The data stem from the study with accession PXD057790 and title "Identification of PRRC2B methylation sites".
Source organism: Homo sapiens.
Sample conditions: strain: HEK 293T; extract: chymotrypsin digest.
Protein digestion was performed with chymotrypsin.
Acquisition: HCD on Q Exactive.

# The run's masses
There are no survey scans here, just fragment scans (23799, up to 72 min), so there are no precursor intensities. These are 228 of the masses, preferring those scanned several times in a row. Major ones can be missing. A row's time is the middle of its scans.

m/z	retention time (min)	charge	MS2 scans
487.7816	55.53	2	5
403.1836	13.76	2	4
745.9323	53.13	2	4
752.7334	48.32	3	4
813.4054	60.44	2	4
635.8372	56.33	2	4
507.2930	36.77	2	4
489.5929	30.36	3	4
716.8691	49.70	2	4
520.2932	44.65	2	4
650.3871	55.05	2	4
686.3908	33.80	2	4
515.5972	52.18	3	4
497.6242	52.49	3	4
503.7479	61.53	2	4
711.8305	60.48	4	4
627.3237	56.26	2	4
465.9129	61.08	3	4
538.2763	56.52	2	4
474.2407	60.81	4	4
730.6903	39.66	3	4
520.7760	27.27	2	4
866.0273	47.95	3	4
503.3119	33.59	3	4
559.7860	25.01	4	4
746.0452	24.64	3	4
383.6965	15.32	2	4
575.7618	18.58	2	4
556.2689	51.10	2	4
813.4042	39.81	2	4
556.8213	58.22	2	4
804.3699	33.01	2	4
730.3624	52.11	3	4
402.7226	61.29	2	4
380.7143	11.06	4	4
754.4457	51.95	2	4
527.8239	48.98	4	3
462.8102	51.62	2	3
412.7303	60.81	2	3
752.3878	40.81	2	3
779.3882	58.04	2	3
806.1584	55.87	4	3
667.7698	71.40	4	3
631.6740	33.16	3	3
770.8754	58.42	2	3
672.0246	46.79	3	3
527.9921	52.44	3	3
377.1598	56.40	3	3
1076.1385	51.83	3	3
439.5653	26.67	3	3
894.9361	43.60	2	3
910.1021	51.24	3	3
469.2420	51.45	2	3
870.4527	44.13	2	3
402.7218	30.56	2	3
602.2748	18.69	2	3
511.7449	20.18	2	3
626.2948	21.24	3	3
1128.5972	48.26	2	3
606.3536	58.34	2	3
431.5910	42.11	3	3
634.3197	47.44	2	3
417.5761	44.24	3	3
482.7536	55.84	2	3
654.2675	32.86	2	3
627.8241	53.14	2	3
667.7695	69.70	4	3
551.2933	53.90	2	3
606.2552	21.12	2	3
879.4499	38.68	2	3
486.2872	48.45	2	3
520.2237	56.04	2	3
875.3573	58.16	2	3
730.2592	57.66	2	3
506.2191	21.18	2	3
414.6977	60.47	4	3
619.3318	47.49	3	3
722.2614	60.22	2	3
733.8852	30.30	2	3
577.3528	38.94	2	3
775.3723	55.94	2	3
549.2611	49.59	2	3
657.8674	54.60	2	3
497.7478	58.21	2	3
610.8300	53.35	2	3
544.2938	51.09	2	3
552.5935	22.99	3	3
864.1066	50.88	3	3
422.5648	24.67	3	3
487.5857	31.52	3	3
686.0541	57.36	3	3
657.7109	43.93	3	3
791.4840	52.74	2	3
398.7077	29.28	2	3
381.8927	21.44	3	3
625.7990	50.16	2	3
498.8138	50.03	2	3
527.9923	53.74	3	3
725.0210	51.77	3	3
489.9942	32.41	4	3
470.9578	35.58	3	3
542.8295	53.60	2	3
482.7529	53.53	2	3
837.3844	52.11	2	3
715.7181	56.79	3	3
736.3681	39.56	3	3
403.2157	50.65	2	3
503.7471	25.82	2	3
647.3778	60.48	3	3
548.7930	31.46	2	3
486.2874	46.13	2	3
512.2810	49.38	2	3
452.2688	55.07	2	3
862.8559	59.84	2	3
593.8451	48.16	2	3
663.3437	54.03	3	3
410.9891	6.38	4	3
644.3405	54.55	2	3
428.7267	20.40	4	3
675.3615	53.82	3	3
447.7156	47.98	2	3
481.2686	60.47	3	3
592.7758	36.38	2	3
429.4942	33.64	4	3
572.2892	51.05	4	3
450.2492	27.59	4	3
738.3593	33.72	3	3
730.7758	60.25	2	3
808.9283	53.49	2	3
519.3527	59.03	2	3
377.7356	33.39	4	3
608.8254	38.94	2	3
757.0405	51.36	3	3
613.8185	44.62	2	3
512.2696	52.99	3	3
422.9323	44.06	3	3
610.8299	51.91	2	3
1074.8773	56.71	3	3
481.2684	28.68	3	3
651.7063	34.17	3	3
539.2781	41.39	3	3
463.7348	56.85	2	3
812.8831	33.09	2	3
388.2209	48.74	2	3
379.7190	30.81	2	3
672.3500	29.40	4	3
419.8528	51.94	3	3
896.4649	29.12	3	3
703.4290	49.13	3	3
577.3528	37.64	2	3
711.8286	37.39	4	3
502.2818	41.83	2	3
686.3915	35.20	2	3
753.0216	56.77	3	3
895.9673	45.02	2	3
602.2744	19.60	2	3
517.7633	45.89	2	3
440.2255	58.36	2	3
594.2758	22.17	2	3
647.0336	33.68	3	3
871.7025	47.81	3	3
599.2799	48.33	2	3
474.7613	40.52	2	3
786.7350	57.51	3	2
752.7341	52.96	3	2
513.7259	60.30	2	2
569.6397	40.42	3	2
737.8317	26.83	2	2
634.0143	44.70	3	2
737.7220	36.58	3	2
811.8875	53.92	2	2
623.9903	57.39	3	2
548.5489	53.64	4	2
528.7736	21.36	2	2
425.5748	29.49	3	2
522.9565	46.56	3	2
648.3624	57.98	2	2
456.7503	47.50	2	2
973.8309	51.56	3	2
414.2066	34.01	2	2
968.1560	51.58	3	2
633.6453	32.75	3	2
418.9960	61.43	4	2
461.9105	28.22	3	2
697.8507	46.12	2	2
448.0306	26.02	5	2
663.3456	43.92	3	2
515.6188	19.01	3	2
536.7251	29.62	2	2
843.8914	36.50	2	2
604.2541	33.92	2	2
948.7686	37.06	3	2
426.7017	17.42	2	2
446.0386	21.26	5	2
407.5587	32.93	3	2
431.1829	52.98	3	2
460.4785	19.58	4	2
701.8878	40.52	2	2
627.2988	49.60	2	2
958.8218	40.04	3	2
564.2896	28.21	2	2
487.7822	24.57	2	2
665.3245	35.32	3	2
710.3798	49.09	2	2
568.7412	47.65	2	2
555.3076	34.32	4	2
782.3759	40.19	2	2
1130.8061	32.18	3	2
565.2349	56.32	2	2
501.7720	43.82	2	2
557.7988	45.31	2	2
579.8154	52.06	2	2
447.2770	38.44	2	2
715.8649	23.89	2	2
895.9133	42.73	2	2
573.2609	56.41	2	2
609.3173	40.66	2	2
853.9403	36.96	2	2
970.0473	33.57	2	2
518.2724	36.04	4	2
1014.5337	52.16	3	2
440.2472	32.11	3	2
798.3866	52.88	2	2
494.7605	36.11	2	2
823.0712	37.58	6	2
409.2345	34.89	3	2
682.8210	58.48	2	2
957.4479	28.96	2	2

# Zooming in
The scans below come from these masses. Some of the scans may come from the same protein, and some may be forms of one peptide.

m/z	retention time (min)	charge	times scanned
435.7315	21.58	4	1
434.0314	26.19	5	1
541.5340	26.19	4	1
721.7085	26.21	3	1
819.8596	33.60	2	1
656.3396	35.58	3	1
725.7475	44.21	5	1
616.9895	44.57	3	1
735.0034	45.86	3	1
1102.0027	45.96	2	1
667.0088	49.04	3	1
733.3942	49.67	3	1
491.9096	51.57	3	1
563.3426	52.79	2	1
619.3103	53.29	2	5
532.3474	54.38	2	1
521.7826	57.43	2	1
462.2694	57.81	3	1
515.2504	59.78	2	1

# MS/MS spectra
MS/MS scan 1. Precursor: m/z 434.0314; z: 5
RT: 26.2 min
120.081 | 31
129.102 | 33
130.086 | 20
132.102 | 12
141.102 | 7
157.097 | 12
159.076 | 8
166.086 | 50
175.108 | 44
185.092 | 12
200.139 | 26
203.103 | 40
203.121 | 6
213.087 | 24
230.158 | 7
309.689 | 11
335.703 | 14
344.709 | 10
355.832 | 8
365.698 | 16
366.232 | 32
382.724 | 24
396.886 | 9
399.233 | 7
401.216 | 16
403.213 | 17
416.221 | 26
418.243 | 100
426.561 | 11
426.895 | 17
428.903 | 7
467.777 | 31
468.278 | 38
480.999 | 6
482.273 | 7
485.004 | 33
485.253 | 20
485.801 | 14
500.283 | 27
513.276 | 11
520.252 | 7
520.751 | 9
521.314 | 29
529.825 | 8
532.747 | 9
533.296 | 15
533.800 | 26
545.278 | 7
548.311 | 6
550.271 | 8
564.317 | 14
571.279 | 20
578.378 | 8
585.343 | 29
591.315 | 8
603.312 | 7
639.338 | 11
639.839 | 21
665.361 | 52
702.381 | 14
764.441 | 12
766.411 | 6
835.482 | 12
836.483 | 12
Best candidate: NIMREKNPDMVAGEKRKF via the M+3 peak - 0.90
Protein: Eukaryotic translation initiation factor 2 subunit 2 (EIF2S2, P20042)
Ion assignments:
imm(F) 120.081
y1 166.086
a2 200.139
y6²⁺ 382.724
y7²⁺ 418.243
y11³⁺ 426.561
y11³⁺ 13C 426.895
y8²⁺ 467.777
y8²⁺ 13C 468.278
y9²⁺ 533.296
y9²⁺ 13C 533.800
y4 578.378
y11²⁺ 639.338
y11²⁺ 13C 639.839
y6 764.441
y7 835.482
y7 13C 836.483

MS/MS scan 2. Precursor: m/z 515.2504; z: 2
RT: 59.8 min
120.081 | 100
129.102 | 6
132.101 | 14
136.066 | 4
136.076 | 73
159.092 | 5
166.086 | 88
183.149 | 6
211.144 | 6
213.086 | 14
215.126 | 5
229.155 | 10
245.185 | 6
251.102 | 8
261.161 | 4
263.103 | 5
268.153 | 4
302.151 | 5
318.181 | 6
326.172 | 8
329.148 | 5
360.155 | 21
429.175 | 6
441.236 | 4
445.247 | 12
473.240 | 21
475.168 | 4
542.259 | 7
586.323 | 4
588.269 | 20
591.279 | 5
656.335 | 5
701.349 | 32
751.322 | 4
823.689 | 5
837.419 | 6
Best candidate: LPDFLDYF - 0.95
Protein: Lysine-specific demethylase RSBN1L (RSBN1L, Q6PCB5) (or a close relative)
Ion assignments:
imm(F) 120.081
imm(Y) 136.076
y1 166.086
a2 183.149
b2 211.144
PD internal 213.086
FL internal 261.161
DF internal 263.103
b3 326.172
y2 329.148
PDF internal 360.155
a4 445.247
b4 473.240
b5 586.323
PDFLD internal 588.269
b6 701.349

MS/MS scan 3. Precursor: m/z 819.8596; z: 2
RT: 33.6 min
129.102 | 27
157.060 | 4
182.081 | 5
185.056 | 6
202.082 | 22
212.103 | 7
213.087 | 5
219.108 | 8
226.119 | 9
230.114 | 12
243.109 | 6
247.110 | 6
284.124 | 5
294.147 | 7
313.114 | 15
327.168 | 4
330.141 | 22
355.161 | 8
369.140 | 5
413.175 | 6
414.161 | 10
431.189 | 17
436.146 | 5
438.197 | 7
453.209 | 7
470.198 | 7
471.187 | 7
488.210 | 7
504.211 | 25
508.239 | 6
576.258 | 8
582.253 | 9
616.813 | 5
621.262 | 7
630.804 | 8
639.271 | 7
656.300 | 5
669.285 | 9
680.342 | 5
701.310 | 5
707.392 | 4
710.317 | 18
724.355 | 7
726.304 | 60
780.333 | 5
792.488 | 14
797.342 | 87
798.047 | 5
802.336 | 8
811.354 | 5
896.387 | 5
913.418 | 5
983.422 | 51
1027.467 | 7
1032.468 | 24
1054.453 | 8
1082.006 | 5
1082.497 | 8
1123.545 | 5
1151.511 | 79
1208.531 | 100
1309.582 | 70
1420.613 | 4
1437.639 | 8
Best candidate: SNQTGPAWAGSERDY - 0.99
Protein: Eukaryotic translation initiation factor 2 subunit 2 (EIF2S2, P20042)
Ion assignments:
y1 182.081
b2-NH3 185.056
b2 202.082
QT-H2O internal 212.103
GPA internal 226.119
QT internal 230.114
NQ internal 243.109
b3-NH3 313.114
TGPA internal 327.168
b3 330.141
b4-H2O 413.175
b4-NH3 414.161
b4 431.189
y3 453.209
b5-H2O 470.198
b5-NH3 471.187
b5 488.210
y10²⁺ 576.258
y4 582.253
b7-NH3 639.271
b7 656.300
y5 669.285
y13-H2O²⁺ 710.317
y6 726.304
y7 797.342
parent-NH3²⁺ 811.354
b9-NH3 896.387
b9 913.418
y8 983.422
y9 1054.453
y10 1151.511
y11 1208.531
y12 1309.582
y13-NH3 1420.613
y13 1437.639

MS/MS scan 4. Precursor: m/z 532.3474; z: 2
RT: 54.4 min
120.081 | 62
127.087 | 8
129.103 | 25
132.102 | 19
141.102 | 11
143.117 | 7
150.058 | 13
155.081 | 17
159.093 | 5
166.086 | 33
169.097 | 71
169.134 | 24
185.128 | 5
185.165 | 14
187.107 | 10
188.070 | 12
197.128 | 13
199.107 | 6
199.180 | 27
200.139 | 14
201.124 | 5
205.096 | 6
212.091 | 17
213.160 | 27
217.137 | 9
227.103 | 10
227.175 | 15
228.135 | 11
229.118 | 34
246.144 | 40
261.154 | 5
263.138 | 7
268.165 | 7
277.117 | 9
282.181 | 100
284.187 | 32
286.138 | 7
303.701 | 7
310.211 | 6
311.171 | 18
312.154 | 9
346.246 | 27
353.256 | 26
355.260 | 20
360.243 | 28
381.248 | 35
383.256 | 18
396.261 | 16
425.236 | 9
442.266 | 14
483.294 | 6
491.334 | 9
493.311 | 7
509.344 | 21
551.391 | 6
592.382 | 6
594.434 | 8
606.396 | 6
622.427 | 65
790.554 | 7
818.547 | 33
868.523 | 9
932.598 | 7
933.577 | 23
Best candidate: GPIKILPVNL - 0.99
Protein: General transcription factor 3C polypeptide 4 (GTF3C4, Q9UKN8)
Ion assignments:
a2 127.087
y1 132.102
b2 155.081
y2-H2O 228.135
y2-NH3 229.118
y2 246.144
b3 268.165
LPV internal 310.211
PVN internal 311.171
b7²⁺ 360.243
b4 396.261
y4-NH3 425.236
y4 442.266
b5-H2O 491.334
b5 509.344
a6 594.434
b6 622.427
a8 790.554
b8 818.547
b9 932.598

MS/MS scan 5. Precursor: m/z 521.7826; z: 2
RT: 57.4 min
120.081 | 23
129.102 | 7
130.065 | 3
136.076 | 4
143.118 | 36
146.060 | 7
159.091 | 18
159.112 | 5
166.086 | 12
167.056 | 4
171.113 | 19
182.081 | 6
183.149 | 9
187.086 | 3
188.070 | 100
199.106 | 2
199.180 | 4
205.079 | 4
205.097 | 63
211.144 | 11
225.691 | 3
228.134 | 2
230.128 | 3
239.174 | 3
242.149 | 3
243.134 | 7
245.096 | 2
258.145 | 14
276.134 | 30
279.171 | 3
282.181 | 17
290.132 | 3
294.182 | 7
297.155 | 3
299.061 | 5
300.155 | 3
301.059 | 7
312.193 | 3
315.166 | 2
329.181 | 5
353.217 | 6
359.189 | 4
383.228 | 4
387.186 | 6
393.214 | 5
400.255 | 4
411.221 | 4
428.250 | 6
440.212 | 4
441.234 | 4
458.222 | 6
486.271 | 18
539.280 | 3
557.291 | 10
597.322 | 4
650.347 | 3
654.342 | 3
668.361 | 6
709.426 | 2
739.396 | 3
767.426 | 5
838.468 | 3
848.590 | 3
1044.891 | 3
Best candidate: AVSGLEPLAW - 0.99
Protein: General transcription factor 3C polypeptide 4 (GTF3C4, Q9UKN8)
Ion assignments:
a2 143.118
imm(W) 159.091
b2 171.113
PL-CO internal 183.149
y1-H2O 187.086
y1 205.097
PL internal 211.144
LE internal 243.134
b3 258.145
y2 276.134
PLA internal 282.181
b4-H2O 297.155
GLE internal 300.155
b4 315.166
SGLE internal 387.186
a5 400.255
EPLA internal 411.221
b5 428.250
y4 486.271
b6-H2O 539.280
b6 557.291
b7 654.342
b8 767.426
b9 838.468

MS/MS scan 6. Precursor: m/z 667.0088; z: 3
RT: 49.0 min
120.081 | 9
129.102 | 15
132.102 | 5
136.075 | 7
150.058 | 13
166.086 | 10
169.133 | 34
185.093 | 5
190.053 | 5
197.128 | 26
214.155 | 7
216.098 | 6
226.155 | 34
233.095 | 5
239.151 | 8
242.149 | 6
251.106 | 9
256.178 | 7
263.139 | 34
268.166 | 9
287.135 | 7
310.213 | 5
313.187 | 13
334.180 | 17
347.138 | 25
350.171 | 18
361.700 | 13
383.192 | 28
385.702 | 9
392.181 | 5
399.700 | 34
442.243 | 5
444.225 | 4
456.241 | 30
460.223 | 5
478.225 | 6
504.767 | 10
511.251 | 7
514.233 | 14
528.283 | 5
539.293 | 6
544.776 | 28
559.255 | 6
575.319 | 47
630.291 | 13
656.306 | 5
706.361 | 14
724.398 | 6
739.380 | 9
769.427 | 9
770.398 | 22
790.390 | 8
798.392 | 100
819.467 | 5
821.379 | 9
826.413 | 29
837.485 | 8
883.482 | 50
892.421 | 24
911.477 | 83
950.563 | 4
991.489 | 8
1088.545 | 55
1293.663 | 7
Best candidate: VRPGEQMIPVADMPKSPF - 0.99
Protein: Lysine-specific demethylase RSBN1L (RSBN1L, Q6PCB5)
Ion assignments:
b2-NH3²⁺ 120.081
y1 166.086
PV-CO internal 169.133
SP internal 185.093
PV internal 197.128
PK internal 226.155
b2-NH3 239.151
b2 256.178
y2 263.139
PVA internal 268.166
IPV internal 310.213
PKS internal 313.187
b6²⁺ 334.180
y3 350.171
PVAD internal 383.192
b7²⁺ 399.700
MPKS internal 444.225
b8²⁺ 456.241
b9²⁺ 504.767
PVADM internal 514.233
b5 539.293
y10²⁺ 544.776
y5 575.319
PGEQMI internal 656.306
y6 706.361
a7 770.398
b7 798.392
y7 821.379
a8 883.482
y8 892.421
b8 911.477
y9 991.489
y10 1088.545
b12 1293.663

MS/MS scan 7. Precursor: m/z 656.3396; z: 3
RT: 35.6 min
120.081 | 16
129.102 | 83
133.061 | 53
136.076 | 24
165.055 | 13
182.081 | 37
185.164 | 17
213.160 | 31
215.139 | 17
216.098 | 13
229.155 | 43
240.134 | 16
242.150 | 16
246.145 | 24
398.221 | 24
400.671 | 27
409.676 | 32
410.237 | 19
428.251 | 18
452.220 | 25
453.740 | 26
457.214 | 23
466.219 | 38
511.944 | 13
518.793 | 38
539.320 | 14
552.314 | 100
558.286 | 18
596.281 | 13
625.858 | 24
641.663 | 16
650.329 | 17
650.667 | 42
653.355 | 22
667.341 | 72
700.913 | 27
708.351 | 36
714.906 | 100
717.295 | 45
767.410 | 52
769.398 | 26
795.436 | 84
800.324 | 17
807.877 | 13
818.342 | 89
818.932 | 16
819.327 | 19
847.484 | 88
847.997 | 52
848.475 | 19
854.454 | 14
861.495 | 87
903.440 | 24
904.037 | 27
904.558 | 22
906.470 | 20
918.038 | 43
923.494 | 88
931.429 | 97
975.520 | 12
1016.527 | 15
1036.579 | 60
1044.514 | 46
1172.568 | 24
Best candidate: TC(cam)RSPDTILQKDTRLY - 0.99
Protein: Eukaryotic translation initiation factor 2 subunit 2 (EIF2S2, P20042)
Ion assignments:
imm(Y) 136.076
y1 182.081
TI internal 215.139
LQ internal 242.150
y6²⁺ 398.221
b7-H2O²⁺ 400.671
b7²⁺ 409.676
y7-NH3²⁺ 453.740
b8-H2O²⁺ 457.214
b8²⁺ 466.219
y8²⁺ 518.793
y4 552.314
y10²⁺ 625.858
parent-H2O³⁺ 650.329
parent-NH3³⁺ 650.667
y5 667.341
b12²⁺ 708.351
b6 717.295
y6 795.436
b7 818.342
a8 903.440
y7-NH3 906.470
y7 923.494
b8 931.429
y8 1036.579
b9 1044.514
b10 1172.568

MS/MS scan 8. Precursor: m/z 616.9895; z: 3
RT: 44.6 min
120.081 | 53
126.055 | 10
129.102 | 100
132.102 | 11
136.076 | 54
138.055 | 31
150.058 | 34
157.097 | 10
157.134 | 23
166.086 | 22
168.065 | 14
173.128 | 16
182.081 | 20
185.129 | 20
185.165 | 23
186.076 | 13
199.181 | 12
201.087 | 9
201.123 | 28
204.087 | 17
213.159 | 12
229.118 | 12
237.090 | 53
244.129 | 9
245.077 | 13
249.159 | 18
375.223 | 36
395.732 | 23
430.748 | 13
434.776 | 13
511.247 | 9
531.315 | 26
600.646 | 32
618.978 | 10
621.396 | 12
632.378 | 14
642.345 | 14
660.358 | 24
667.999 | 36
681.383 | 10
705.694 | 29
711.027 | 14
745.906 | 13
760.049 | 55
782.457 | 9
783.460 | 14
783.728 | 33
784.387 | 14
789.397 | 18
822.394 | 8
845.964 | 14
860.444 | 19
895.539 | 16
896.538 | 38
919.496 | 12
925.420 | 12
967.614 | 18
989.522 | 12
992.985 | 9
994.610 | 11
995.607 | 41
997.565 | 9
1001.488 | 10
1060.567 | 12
Best candidate: KKIFDIDEAEEGVKDL - 0.99
Protein: Eukaryotic translation initiation factor 2 subunit 2 (EIF2S2, P20042)
Ion assignments:
imm(F) 120.081
b2²⁺ 129.102
y1 132.102
y2-H2O 229.118
y3 375.223
b7²⁺ 430.748
y5 531.315
b5 632.378
y6-H2O 642.345
y6 660.358
y7 789.397
y8 860.444
b8 989.522
b9 1060.567

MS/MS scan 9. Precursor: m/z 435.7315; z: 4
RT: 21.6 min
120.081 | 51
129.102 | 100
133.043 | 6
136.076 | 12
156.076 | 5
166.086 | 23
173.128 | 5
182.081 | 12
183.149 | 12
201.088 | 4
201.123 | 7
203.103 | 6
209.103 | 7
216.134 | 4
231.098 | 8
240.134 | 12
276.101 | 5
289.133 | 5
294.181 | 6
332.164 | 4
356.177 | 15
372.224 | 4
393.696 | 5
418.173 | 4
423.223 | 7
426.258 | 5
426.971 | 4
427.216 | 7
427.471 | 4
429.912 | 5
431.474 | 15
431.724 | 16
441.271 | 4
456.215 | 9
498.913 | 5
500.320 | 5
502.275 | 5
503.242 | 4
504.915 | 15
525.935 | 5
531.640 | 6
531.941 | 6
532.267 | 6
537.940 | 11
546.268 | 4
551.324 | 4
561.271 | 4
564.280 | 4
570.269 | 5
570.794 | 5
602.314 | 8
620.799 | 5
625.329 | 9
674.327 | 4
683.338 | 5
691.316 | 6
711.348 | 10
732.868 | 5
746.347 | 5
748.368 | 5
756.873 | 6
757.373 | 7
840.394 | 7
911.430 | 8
Best candidate: KVGSKTEVAEC(cam)KEKF - 0.99
Protein: General transcription factor 3C polypeptide 4 (GTF3C4, Q9UKN8)
Ion assignments:
imm(F) 120.081
imm(C(cam)) 133.043
y1 166.086
b6³⁺ 201.123
y2 294.181
y5²⁺ 356.177
b4 372.224
EC(cam)K internal 418.173
y3 423.223
parent-NH3⁴⁺ 431.474
parent-NH3⁴⁺ 13C 431.724
y7²⁺ 456.215
b5 500.320
y13³⁺ 504.915
y14³⁺ 537.940
C(cam)KEK internal 546.268
y4 551.324
y9-H2O²⁺ 561.271
y9²⁺ 570.269
y10²⁺ 620.799
y5 711.348
y13-NH3²⁺ 748.368
y13²⁺ 756.873
y13²⁺ 13C 757.373
y6 840.394
y7 911.430

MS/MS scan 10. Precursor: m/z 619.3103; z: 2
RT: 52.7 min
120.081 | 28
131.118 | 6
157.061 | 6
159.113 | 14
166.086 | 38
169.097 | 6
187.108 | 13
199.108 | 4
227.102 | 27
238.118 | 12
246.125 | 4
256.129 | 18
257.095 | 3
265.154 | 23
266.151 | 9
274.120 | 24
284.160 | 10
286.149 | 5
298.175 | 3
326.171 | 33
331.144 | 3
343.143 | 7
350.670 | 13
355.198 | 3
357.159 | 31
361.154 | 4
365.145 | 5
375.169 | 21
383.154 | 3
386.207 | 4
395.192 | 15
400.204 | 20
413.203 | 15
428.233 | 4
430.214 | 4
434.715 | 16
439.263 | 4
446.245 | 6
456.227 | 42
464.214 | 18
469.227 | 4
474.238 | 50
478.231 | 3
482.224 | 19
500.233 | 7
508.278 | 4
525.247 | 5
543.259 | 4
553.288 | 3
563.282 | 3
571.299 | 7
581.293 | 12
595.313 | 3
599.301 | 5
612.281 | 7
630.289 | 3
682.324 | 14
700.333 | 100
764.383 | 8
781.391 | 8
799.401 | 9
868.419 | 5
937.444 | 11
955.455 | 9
Best candidate: none found

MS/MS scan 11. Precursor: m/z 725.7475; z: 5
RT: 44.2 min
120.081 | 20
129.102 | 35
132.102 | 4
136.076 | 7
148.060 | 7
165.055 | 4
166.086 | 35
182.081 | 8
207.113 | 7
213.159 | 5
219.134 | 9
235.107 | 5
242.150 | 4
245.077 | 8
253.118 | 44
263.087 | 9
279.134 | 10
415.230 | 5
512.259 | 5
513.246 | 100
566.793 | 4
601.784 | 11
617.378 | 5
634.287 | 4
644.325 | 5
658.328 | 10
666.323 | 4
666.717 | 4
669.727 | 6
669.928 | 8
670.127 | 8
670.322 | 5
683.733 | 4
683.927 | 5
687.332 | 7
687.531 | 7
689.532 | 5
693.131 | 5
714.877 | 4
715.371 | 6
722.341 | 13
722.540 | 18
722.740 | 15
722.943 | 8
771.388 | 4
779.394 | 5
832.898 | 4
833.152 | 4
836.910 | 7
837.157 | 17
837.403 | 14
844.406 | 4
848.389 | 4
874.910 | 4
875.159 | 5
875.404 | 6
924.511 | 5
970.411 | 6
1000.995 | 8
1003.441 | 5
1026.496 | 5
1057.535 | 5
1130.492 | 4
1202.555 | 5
Best candidate: KNVKFPDEDEILEKDEALEDEDNKKDDGISF - 0.90
Protein: Eukaryotic translation initiation factor 2 subunit 2 (EIF2S2, P20042)
Ion assignments:
imm(F) 120.081
y1 166.086
y2-H2O 235.107
y2 253.118
b7²⁺ 415.230
y9²⁺ 512.259
b10²⁺ 601.784
b5 617.378
y11²⁺ 634.287
b11²⁺ 658.328
b12²⁺ 714.877
parent-NH3⁵⁺ 722.341
parent-NH3⁵⁺ 13C 722.540
parent-NH3⁵⁺ 13C2 722.740
parent-NH3⁵⁺ 13C3 722.943
b13²⁺ 779.394
y15²⁺ 848.389
y17²⁺ 970.411
b17²⁺ 1000.995
y26³⁺ 1003.441
b18²⁺ 1057.535
b10 1202.555

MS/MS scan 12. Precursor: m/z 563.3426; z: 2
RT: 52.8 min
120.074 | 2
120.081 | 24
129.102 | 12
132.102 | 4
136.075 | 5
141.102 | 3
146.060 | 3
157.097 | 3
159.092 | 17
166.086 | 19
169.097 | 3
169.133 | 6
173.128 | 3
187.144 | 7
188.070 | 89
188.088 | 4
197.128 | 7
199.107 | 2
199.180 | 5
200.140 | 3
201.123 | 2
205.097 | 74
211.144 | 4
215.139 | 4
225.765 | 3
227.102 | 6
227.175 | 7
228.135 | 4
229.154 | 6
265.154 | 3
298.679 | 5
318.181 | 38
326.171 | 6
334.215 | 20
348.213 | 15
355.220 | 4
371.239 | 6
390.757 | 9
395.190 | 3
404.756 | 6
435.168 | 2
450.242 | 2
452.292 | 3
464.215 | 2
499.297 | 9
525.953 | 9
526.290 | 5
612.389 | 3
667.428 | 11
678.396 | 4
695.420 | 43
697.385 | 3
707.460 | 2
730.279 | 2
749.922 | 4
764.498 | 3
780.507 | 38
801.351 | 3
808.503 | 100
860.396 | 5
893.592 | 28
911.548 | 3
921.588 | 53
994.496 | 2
Best candidate: TLRQPVILW - 0.98
Protein: General transcription factor 3C polypeptide 4 (GTF3C4, Q9UKN8)
Ion assignments:
imm(W) 159.092
a2 187.144
b2-H2O 197.128
IL-CO internal 199.180
y1 205.097
b2 215.139
IL internal 227.175
b5²⁺ 298.679
y2 318.181
b6²⁺ 348.213
b3 371.239
b7²⁺ 404.756
b8-H2O²⁺ 452.292
b4 499.297
a6 667.428
b6-NH3 678.396
b6 695.420
a7 780.507
b7 808.503
a8 893.592
y7 911.548
b8 921.588

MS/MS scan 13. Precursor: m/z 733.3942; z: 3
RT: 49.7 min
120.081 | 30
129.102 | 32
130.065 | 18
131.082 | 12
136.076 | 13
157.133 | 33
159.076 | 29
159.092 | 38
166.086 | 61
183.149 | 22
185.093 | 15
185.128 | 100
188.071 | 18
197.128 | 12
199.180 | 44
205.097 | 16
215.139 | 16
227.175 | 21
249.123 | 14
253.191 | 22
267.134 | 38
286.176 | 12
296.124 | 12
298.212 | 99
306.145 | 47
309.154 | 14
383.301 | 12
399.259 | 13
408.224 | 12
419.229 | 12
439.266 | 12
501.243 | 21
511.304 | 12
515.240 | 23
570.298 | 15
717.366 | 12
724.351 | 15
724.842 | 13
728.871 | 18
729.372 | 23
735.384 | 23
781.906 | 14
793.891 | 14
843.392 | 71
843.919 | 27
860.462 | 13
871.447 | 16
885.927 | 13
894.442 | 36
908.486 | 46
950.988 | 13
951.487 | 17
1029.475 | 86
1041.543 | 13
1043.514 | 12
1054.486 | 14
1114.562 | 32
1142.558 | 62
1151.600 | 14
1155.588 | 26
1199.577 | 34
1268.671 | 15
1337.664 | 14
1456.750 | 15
Best candidate: LAIITTEGMINGLHPVNKNY - 0.99
Protein: General transcription factor 3C polypeptide 4 (GTF3C4, Q9UKN8)
Ion assignments:
imm(Y) 136.076
a2 157.133
b2 185.128
y2 296.124
b3 298.212
AIIT internal 399.259
PVNK internal 439.266
y6-NH3 717.366
y13²⁺ 728.871
y13²⁺ 13C 729.372
y15²⁺ 843.919
y7 871.447
y16-NH3²⁺ 885.927
y16²⁺ 894.442
y17²⁺ 950.988
y17²⁺ 13C 951.487
y9 1041.543
y10 1155.588
y11 1268.671
y13 1456.750

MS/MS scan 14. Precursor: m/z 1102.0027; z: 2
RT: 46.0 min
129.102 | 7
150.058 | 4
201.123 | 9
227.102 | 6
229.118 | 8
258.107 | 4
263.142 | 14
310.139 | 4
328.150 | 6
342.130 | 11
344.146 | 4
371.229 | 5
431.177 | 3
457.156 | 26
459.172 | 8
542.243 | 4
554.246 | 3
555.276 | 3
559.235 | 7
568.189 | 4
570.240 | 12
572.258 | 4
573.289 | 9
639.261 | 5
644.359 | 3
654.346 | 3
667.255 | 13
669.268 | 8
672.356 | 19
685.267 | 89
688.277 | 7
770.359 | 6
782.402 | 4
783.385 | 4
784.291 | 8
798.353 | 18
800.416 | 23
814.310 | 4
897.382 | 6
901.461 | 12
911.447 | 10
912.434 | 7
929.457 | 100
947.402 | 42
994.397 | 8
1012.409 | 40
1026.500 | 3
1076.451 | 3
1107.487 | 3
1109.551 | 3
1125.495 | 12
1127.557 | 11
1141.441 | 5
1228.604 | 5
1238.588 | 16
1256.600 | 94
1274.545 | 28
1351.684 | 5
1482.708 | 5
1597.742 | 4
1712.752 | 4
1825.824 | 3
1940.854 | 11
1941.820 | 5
Best candidate: KIESDVQEPTEPEDDLDIM - 0.99
Protein: Eukaryotic translation initiation factor 2 subunit 2 (EIF2S2, P20042)
Ion assignments:
y1 150.058
DL-CO internal 201.123
EP internal 227.102
DL internal 229.118
QE internal 258.107
y2 263.142
EPT-H2O internal 310.139
EPT internal 328.150
PED internal 342.130
DDL internal 344.146
b3 371.229
ESDV internal 431.177
PEDD internal 457.156
DDLD internal 459.172
PTEPE internal 554.246
b5-H2O 555.276
PEDDL internal 570.240
b5 573.289
a6 644.359
b6-H2O 654.346
PTEPED internal 669.268
b6 672.356
PEDDLD internal 685.267
b7-H2O 782.402
b7-NH3 783.385
b7 800.416
a8 901.461
b8-H2O 911.447
b8-NH3 912.434
b8 929.457
y8 947.402
y9 1076.451
b10-H2O 1109.551
b10 1127.557
a11 1228.604
b11-H2O 1238.588
b11 1256.600
y11 1274.545
b13 1482.708
b15 1712.752
b16 1825.824
b17 1940.854

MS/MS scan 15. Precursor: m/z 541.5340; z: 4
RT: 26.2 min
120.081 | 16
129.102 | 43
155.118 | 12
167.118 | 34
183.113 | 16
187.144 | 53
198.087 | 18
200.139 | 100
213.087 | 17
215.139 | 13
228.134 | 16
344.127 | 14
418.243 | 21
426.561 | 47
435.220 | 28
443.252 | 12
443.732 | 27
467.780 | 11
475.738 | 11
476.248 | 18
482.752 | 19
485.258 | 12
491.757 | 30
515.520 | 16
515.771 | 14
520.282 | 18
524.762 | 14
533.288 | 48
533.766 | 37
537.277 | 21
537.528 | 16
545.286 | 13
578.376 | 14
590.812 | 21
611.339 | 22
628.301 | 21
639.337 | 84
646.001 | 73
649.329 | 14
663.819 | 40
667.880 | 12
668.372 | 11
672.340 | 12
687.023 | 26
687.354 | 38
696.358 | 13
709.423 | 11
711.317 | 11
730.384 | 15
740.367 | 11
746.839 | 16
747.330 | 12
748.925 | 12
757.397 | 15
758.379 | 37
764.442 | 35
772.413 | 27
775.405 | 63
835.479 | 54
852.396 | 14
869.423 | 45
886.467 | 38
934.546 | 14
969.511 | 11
Best candidate: NIMREKNPDMVAGEKRKF - 0.99
Protein: Eukaryotic translation initiation factor 2 subunit 2 (EIF2S2, P20042)
Ion assignments:
imm(F) 120.081
a2 200.139
PD internal 213.087
b2 228.134
PDM internal 344.127
y7²⁺ 418.243
y11³⁺ 426.561
b7-NH3²⁺ 435.220
b7²⁺ 443.732
y8²⁺ 467.780
parent-NH3⁴⁺ 537.277
parent-NH3⁴⁺ 13C 537.528
MREK internal 545.286
y4 578.376
y10²⁺ 590.812
y11²⁺ 639.337
y16³⁺ 646.001
y12-H2O²⁺ 687.354
y12²⁺ 696.358
y6 764.442
b6 772.413
y7 835.479
b7-NH3 869.423
y8 934.546

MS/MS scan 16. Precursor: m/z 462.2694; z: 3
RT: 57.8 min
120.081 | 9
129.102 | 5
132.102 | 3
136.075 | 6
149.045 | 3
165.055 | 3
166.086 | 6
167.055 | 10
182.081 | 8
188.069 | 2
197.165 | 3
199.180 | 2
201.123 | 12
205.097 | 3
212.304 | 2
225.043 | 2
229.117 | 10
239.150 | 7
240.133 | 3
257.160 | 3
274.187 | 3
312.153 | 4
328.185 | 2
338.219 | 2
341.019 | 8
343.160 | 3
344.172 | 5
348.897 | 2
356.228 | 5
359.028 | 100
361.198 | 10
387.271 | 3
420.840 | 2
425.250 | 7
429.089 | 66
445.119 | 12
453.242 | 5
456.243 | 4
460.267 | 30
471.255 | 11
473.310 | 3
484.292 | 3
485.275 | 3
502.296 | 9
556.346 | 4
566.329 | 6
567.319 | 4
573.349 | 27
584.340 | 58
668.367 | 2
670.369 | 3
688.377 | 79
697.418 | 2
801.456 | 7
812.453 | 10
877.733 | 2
Best candidate: KQVDLIDLVRW - 0.99
Protein: General transcription factor 3C polypeptide 4 (GTF3C4, Q9UKN8)
Ion assignments:
b2-H2O²⁺ 120.081
DL-CO internal 201.123
y1 205.097
DL internal 229.117
b2-H2O 239.150
b2-NH3 240.133
b2 257.160
VDL internal 328.185
b3-H2O 338.219
QVD internal 343.160
y2-NH3 344.172
b3 356.228
y2 361.198
b4-H2O 453.242
QVDL internal 456.243
y3 460.267
b4 471.255
a5 556.346
b5-H2O 566.329
b5-NH3 567.319
y4 573.349
b5 584.340
y5-H2O 670.369
y5 688.377
b6 697.418
y6 801.456
b7 812.453

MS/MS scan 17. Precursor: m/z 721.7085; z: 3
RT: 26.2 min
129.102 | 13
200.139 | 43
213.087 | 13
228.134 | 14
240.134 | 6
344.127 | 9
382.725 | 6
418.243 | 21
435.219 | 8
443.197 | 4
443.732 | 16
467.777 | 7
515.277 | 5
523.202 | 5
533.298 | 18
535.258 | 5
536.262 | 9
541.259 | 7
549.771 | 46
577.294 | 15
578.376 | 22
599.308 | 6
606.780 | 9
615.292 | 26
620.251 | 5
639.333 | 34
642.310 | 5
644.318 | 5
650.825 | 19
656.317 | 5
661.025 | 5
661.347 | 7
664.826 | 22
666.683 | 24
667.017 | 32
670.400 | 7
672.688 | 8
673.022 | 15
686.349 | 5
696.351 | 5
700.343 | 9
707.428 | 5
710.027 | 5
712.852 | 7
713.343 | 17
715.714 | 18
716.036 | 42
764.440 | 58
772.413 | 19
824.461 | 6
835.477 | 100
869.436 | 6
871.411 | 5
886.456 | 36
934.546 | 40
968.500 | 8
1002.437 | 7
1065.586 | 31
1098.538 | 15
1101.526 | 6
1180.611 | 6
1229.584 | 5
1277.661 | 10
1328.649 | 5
The same neutral mass as scan 15, at another charge and at about the same time. The peaks in common include scan 15's y4, y6, y7, y7²⁺, y8, y8²⁺, y11²⁺ and y12²⁺.
Best candidate: NIMREKNPDMVAGEKRKF - 0.99
Protein: Eukaryotic translation initiation factor 2 subunit 2 (EIF2S2, P20042)
Ion assignments:
a2 200.139
PD internal 213.087
b2 228.134
PDM internal 344.127
y6²⁺ 382.725
y7²⁺ 418.243
b7-NH3²⁺ 435.219
PDMV internal 443.197
b7²⁺ 443.732
y8²⁺ 467.777
b4 515.277
y9²⁺ 533.298
b9-NH3²⁺ 541.259
b9²⁺ 549.771
y4 578.376
b10-NH3²⁺ 606.780
b10²⁺ 615.292
y11²⁺ 639.333
b5 644.318
b11-NH3²⁺ 656.317
b11²⁺ 664.826
y12²⁺ 696.351
b12²⁺ 700.343
parent-NH3³⁺ 716.036
y6 764.440
b6 772.413
y7 835.477
b7-NH3 869.436
b7 886.456
y8 934.546
y16²⁺ 968.500
y9 1065.586
b9 1098.538
y10 1180.611
b10 1229.584
y11 1277.661
b11 1328.649

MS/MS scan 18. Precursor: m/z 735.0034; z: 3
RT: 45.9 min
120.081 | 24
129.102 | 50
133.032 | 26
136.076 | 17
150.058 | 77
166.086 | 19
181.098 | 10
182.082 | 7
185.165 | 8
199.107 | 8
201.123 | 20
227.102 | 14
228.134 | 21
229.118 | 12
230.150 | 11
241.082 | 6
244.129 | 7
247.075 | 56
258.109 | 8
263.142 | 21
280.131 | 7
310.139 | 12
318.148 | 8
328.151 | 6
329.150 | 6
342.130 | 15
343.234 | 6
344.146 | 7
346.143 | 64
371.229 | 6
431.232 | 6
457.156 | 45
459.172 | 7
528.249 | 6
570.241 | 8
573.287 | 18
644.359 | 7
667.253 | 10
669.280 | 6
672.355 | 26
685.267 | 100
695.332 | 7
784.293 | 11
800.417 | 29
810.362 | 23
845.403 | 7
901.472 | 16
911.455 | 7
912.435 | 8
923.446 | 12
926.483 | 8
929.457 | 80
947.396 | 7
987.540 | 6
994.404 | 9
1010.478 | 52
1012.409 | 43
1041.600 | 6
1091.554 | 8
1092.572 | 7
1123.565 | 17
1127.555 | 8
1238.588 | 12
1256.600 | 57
The same neutral mass as scan 14, in a different charge state and at about the same time. The peaks in common include that scan's b6, b7, b8, b10, b11, y1, y2 and y8.
Best candidate: KIESDVQEPTEPEDDLDIM - 0.99
Protein: Eukaryotic translation initiation factor 2 subunit 2 (EIF2S2, P20042)
Ion assignments:
y1 150.058
y2 263.142
EPT-H2O internal 310.139
EPT internal 328.151
PED internal 342.130
a3 343.234
DDL internal 344.146
b3 371.229
PEDD internal 457.156
DDLD internal 459.172
PEDDL internal 570.241
b5 573.287
a6 644.359
b6 672.355
PEDDLD internal 685.267
b7 800.417
b8-H2O 911.455
b8-NH3 912.435
b8 929.457
y8 947.396
b10 1127.555
b11-H2O 1238.588
b11 1256.600

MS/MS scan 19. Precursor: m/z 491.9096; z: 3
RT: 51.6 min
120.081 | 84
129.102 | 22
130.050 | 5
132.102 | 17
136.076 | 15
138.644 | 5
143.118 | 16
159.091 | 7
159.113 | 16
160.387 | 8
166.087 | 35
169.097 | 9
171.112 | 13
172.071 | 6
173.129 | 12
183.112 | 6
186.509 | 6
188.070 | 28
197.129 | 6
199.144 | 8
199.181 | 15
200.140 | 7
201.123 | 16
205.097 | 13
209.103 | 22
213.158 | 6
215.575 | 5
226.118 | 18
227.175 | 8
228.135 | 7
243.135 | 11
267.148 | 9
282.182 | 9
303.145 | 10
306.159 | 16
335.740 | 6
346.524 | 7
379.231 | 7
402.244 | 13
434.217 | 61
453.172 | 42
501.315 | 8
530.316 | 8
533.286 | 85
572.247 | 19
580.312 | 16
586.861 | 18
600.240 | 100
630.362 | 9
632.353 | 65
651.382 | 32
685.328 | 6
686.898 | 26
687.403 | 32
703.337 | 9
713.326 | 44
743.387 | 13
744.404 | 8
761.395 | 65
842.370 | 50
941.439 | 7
Best candidate: HAEDFLEVVQRM - 0.99
Protein: Lysine-specific demethylase RSBN1L (RSBN1L, Q6PCB5)
Ion assignments:
imm(F) 120.081
VV internal 199.144
VQ-CO internal 200.140
b2 209.103
VQ internal 228.135
LE internal 243.135
y4²⁺ 267.148
y2 306.159
y3 434.217
b4 453.172
y4 533.286
a5 572.247
b5 600.240
y5 632.353
a6 685.328
b6 713.326
y6-H2O 743.387
y6 761.395
b7 842.370
b8 941.439

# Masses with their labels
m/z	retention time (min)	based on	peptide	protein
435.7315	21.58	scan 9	KVGSKTEVAEC(cam)KEKF	GTF3C4
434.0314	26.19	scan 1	NIMREKNPDMVAGEKRKF via the M+3 peak	EIF2S2
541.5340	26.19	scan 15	NIMREKNPDMVAGEKRKF	EIF2S2
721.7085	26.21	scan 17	NIMREKNPDMVAGEKRKF	EIF2S2
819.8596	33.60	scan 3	SNQTGPAWAGSERDY	EIF2S2
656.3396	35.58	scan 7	TC(cam)RSPDTILQKDTRLY	EIF2S2
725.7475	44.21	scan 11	KNVKFPDEDEILEKDEALEDEDNKKDDGISF	EIF2S2
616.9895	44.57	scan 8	KKIFDIDEAEEGVKDL	EIF2S2
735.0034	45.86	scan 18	KIESDVQEPTEPEDDLDIM	EIF2S2
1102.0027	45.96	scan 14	KIESDVQEPTEPEDDLDIM	EIF2S2
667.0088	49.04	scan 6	VRPGEQMIPVADMPKSPF	RSBN1L
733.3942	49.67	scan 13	LAIITTEGMINGLHPVNKNY	GTF3C4
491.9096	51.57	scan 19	HAEDFLEVVQRM	RSBN1L
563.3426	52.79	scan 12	TLRQPVILW	GTF3C4
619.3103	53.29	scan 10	unknown	-
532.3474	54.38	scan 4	GPIKILPVNL	GTF3C4
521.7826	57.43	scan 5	AVSGLEPLAW	GTF3C4
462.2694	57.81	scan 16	KQVDLIDLVRW	GTF3C4
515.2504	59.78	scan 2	LPDFLDYF	RSBN1L (or a close relative)

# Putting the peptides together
- Scans 1, 3, 7, 8, 11, 14, 15, 17 and 18: 6 peptides of Eukaryotic translation initiation factor 2 subunit 2 (EIF2S2, P20042). These scans cover residues 86-120, 129-174, 185-202 and 283-298 of its 333 residues.
- Scans 2, 6 and 19: 3 peptides of Lysine-specific demethylase RSBN1L (RSBN1L, Q6PCB5). These scans cover residues 411-418, 521-538 and 612-623 of its 846 residues. 1 of the peptides could also come from a close relative.
- Scans 4, 5, 9, 12, 13 and 16: 6 peptides of General transcription factor 3C polypeptide 4 (GTF3C4, Q9UKN8). These scans cover residues 63-72, 119-133, 338-347, 355-363, 489-508 and 535-545 of its 822 residues.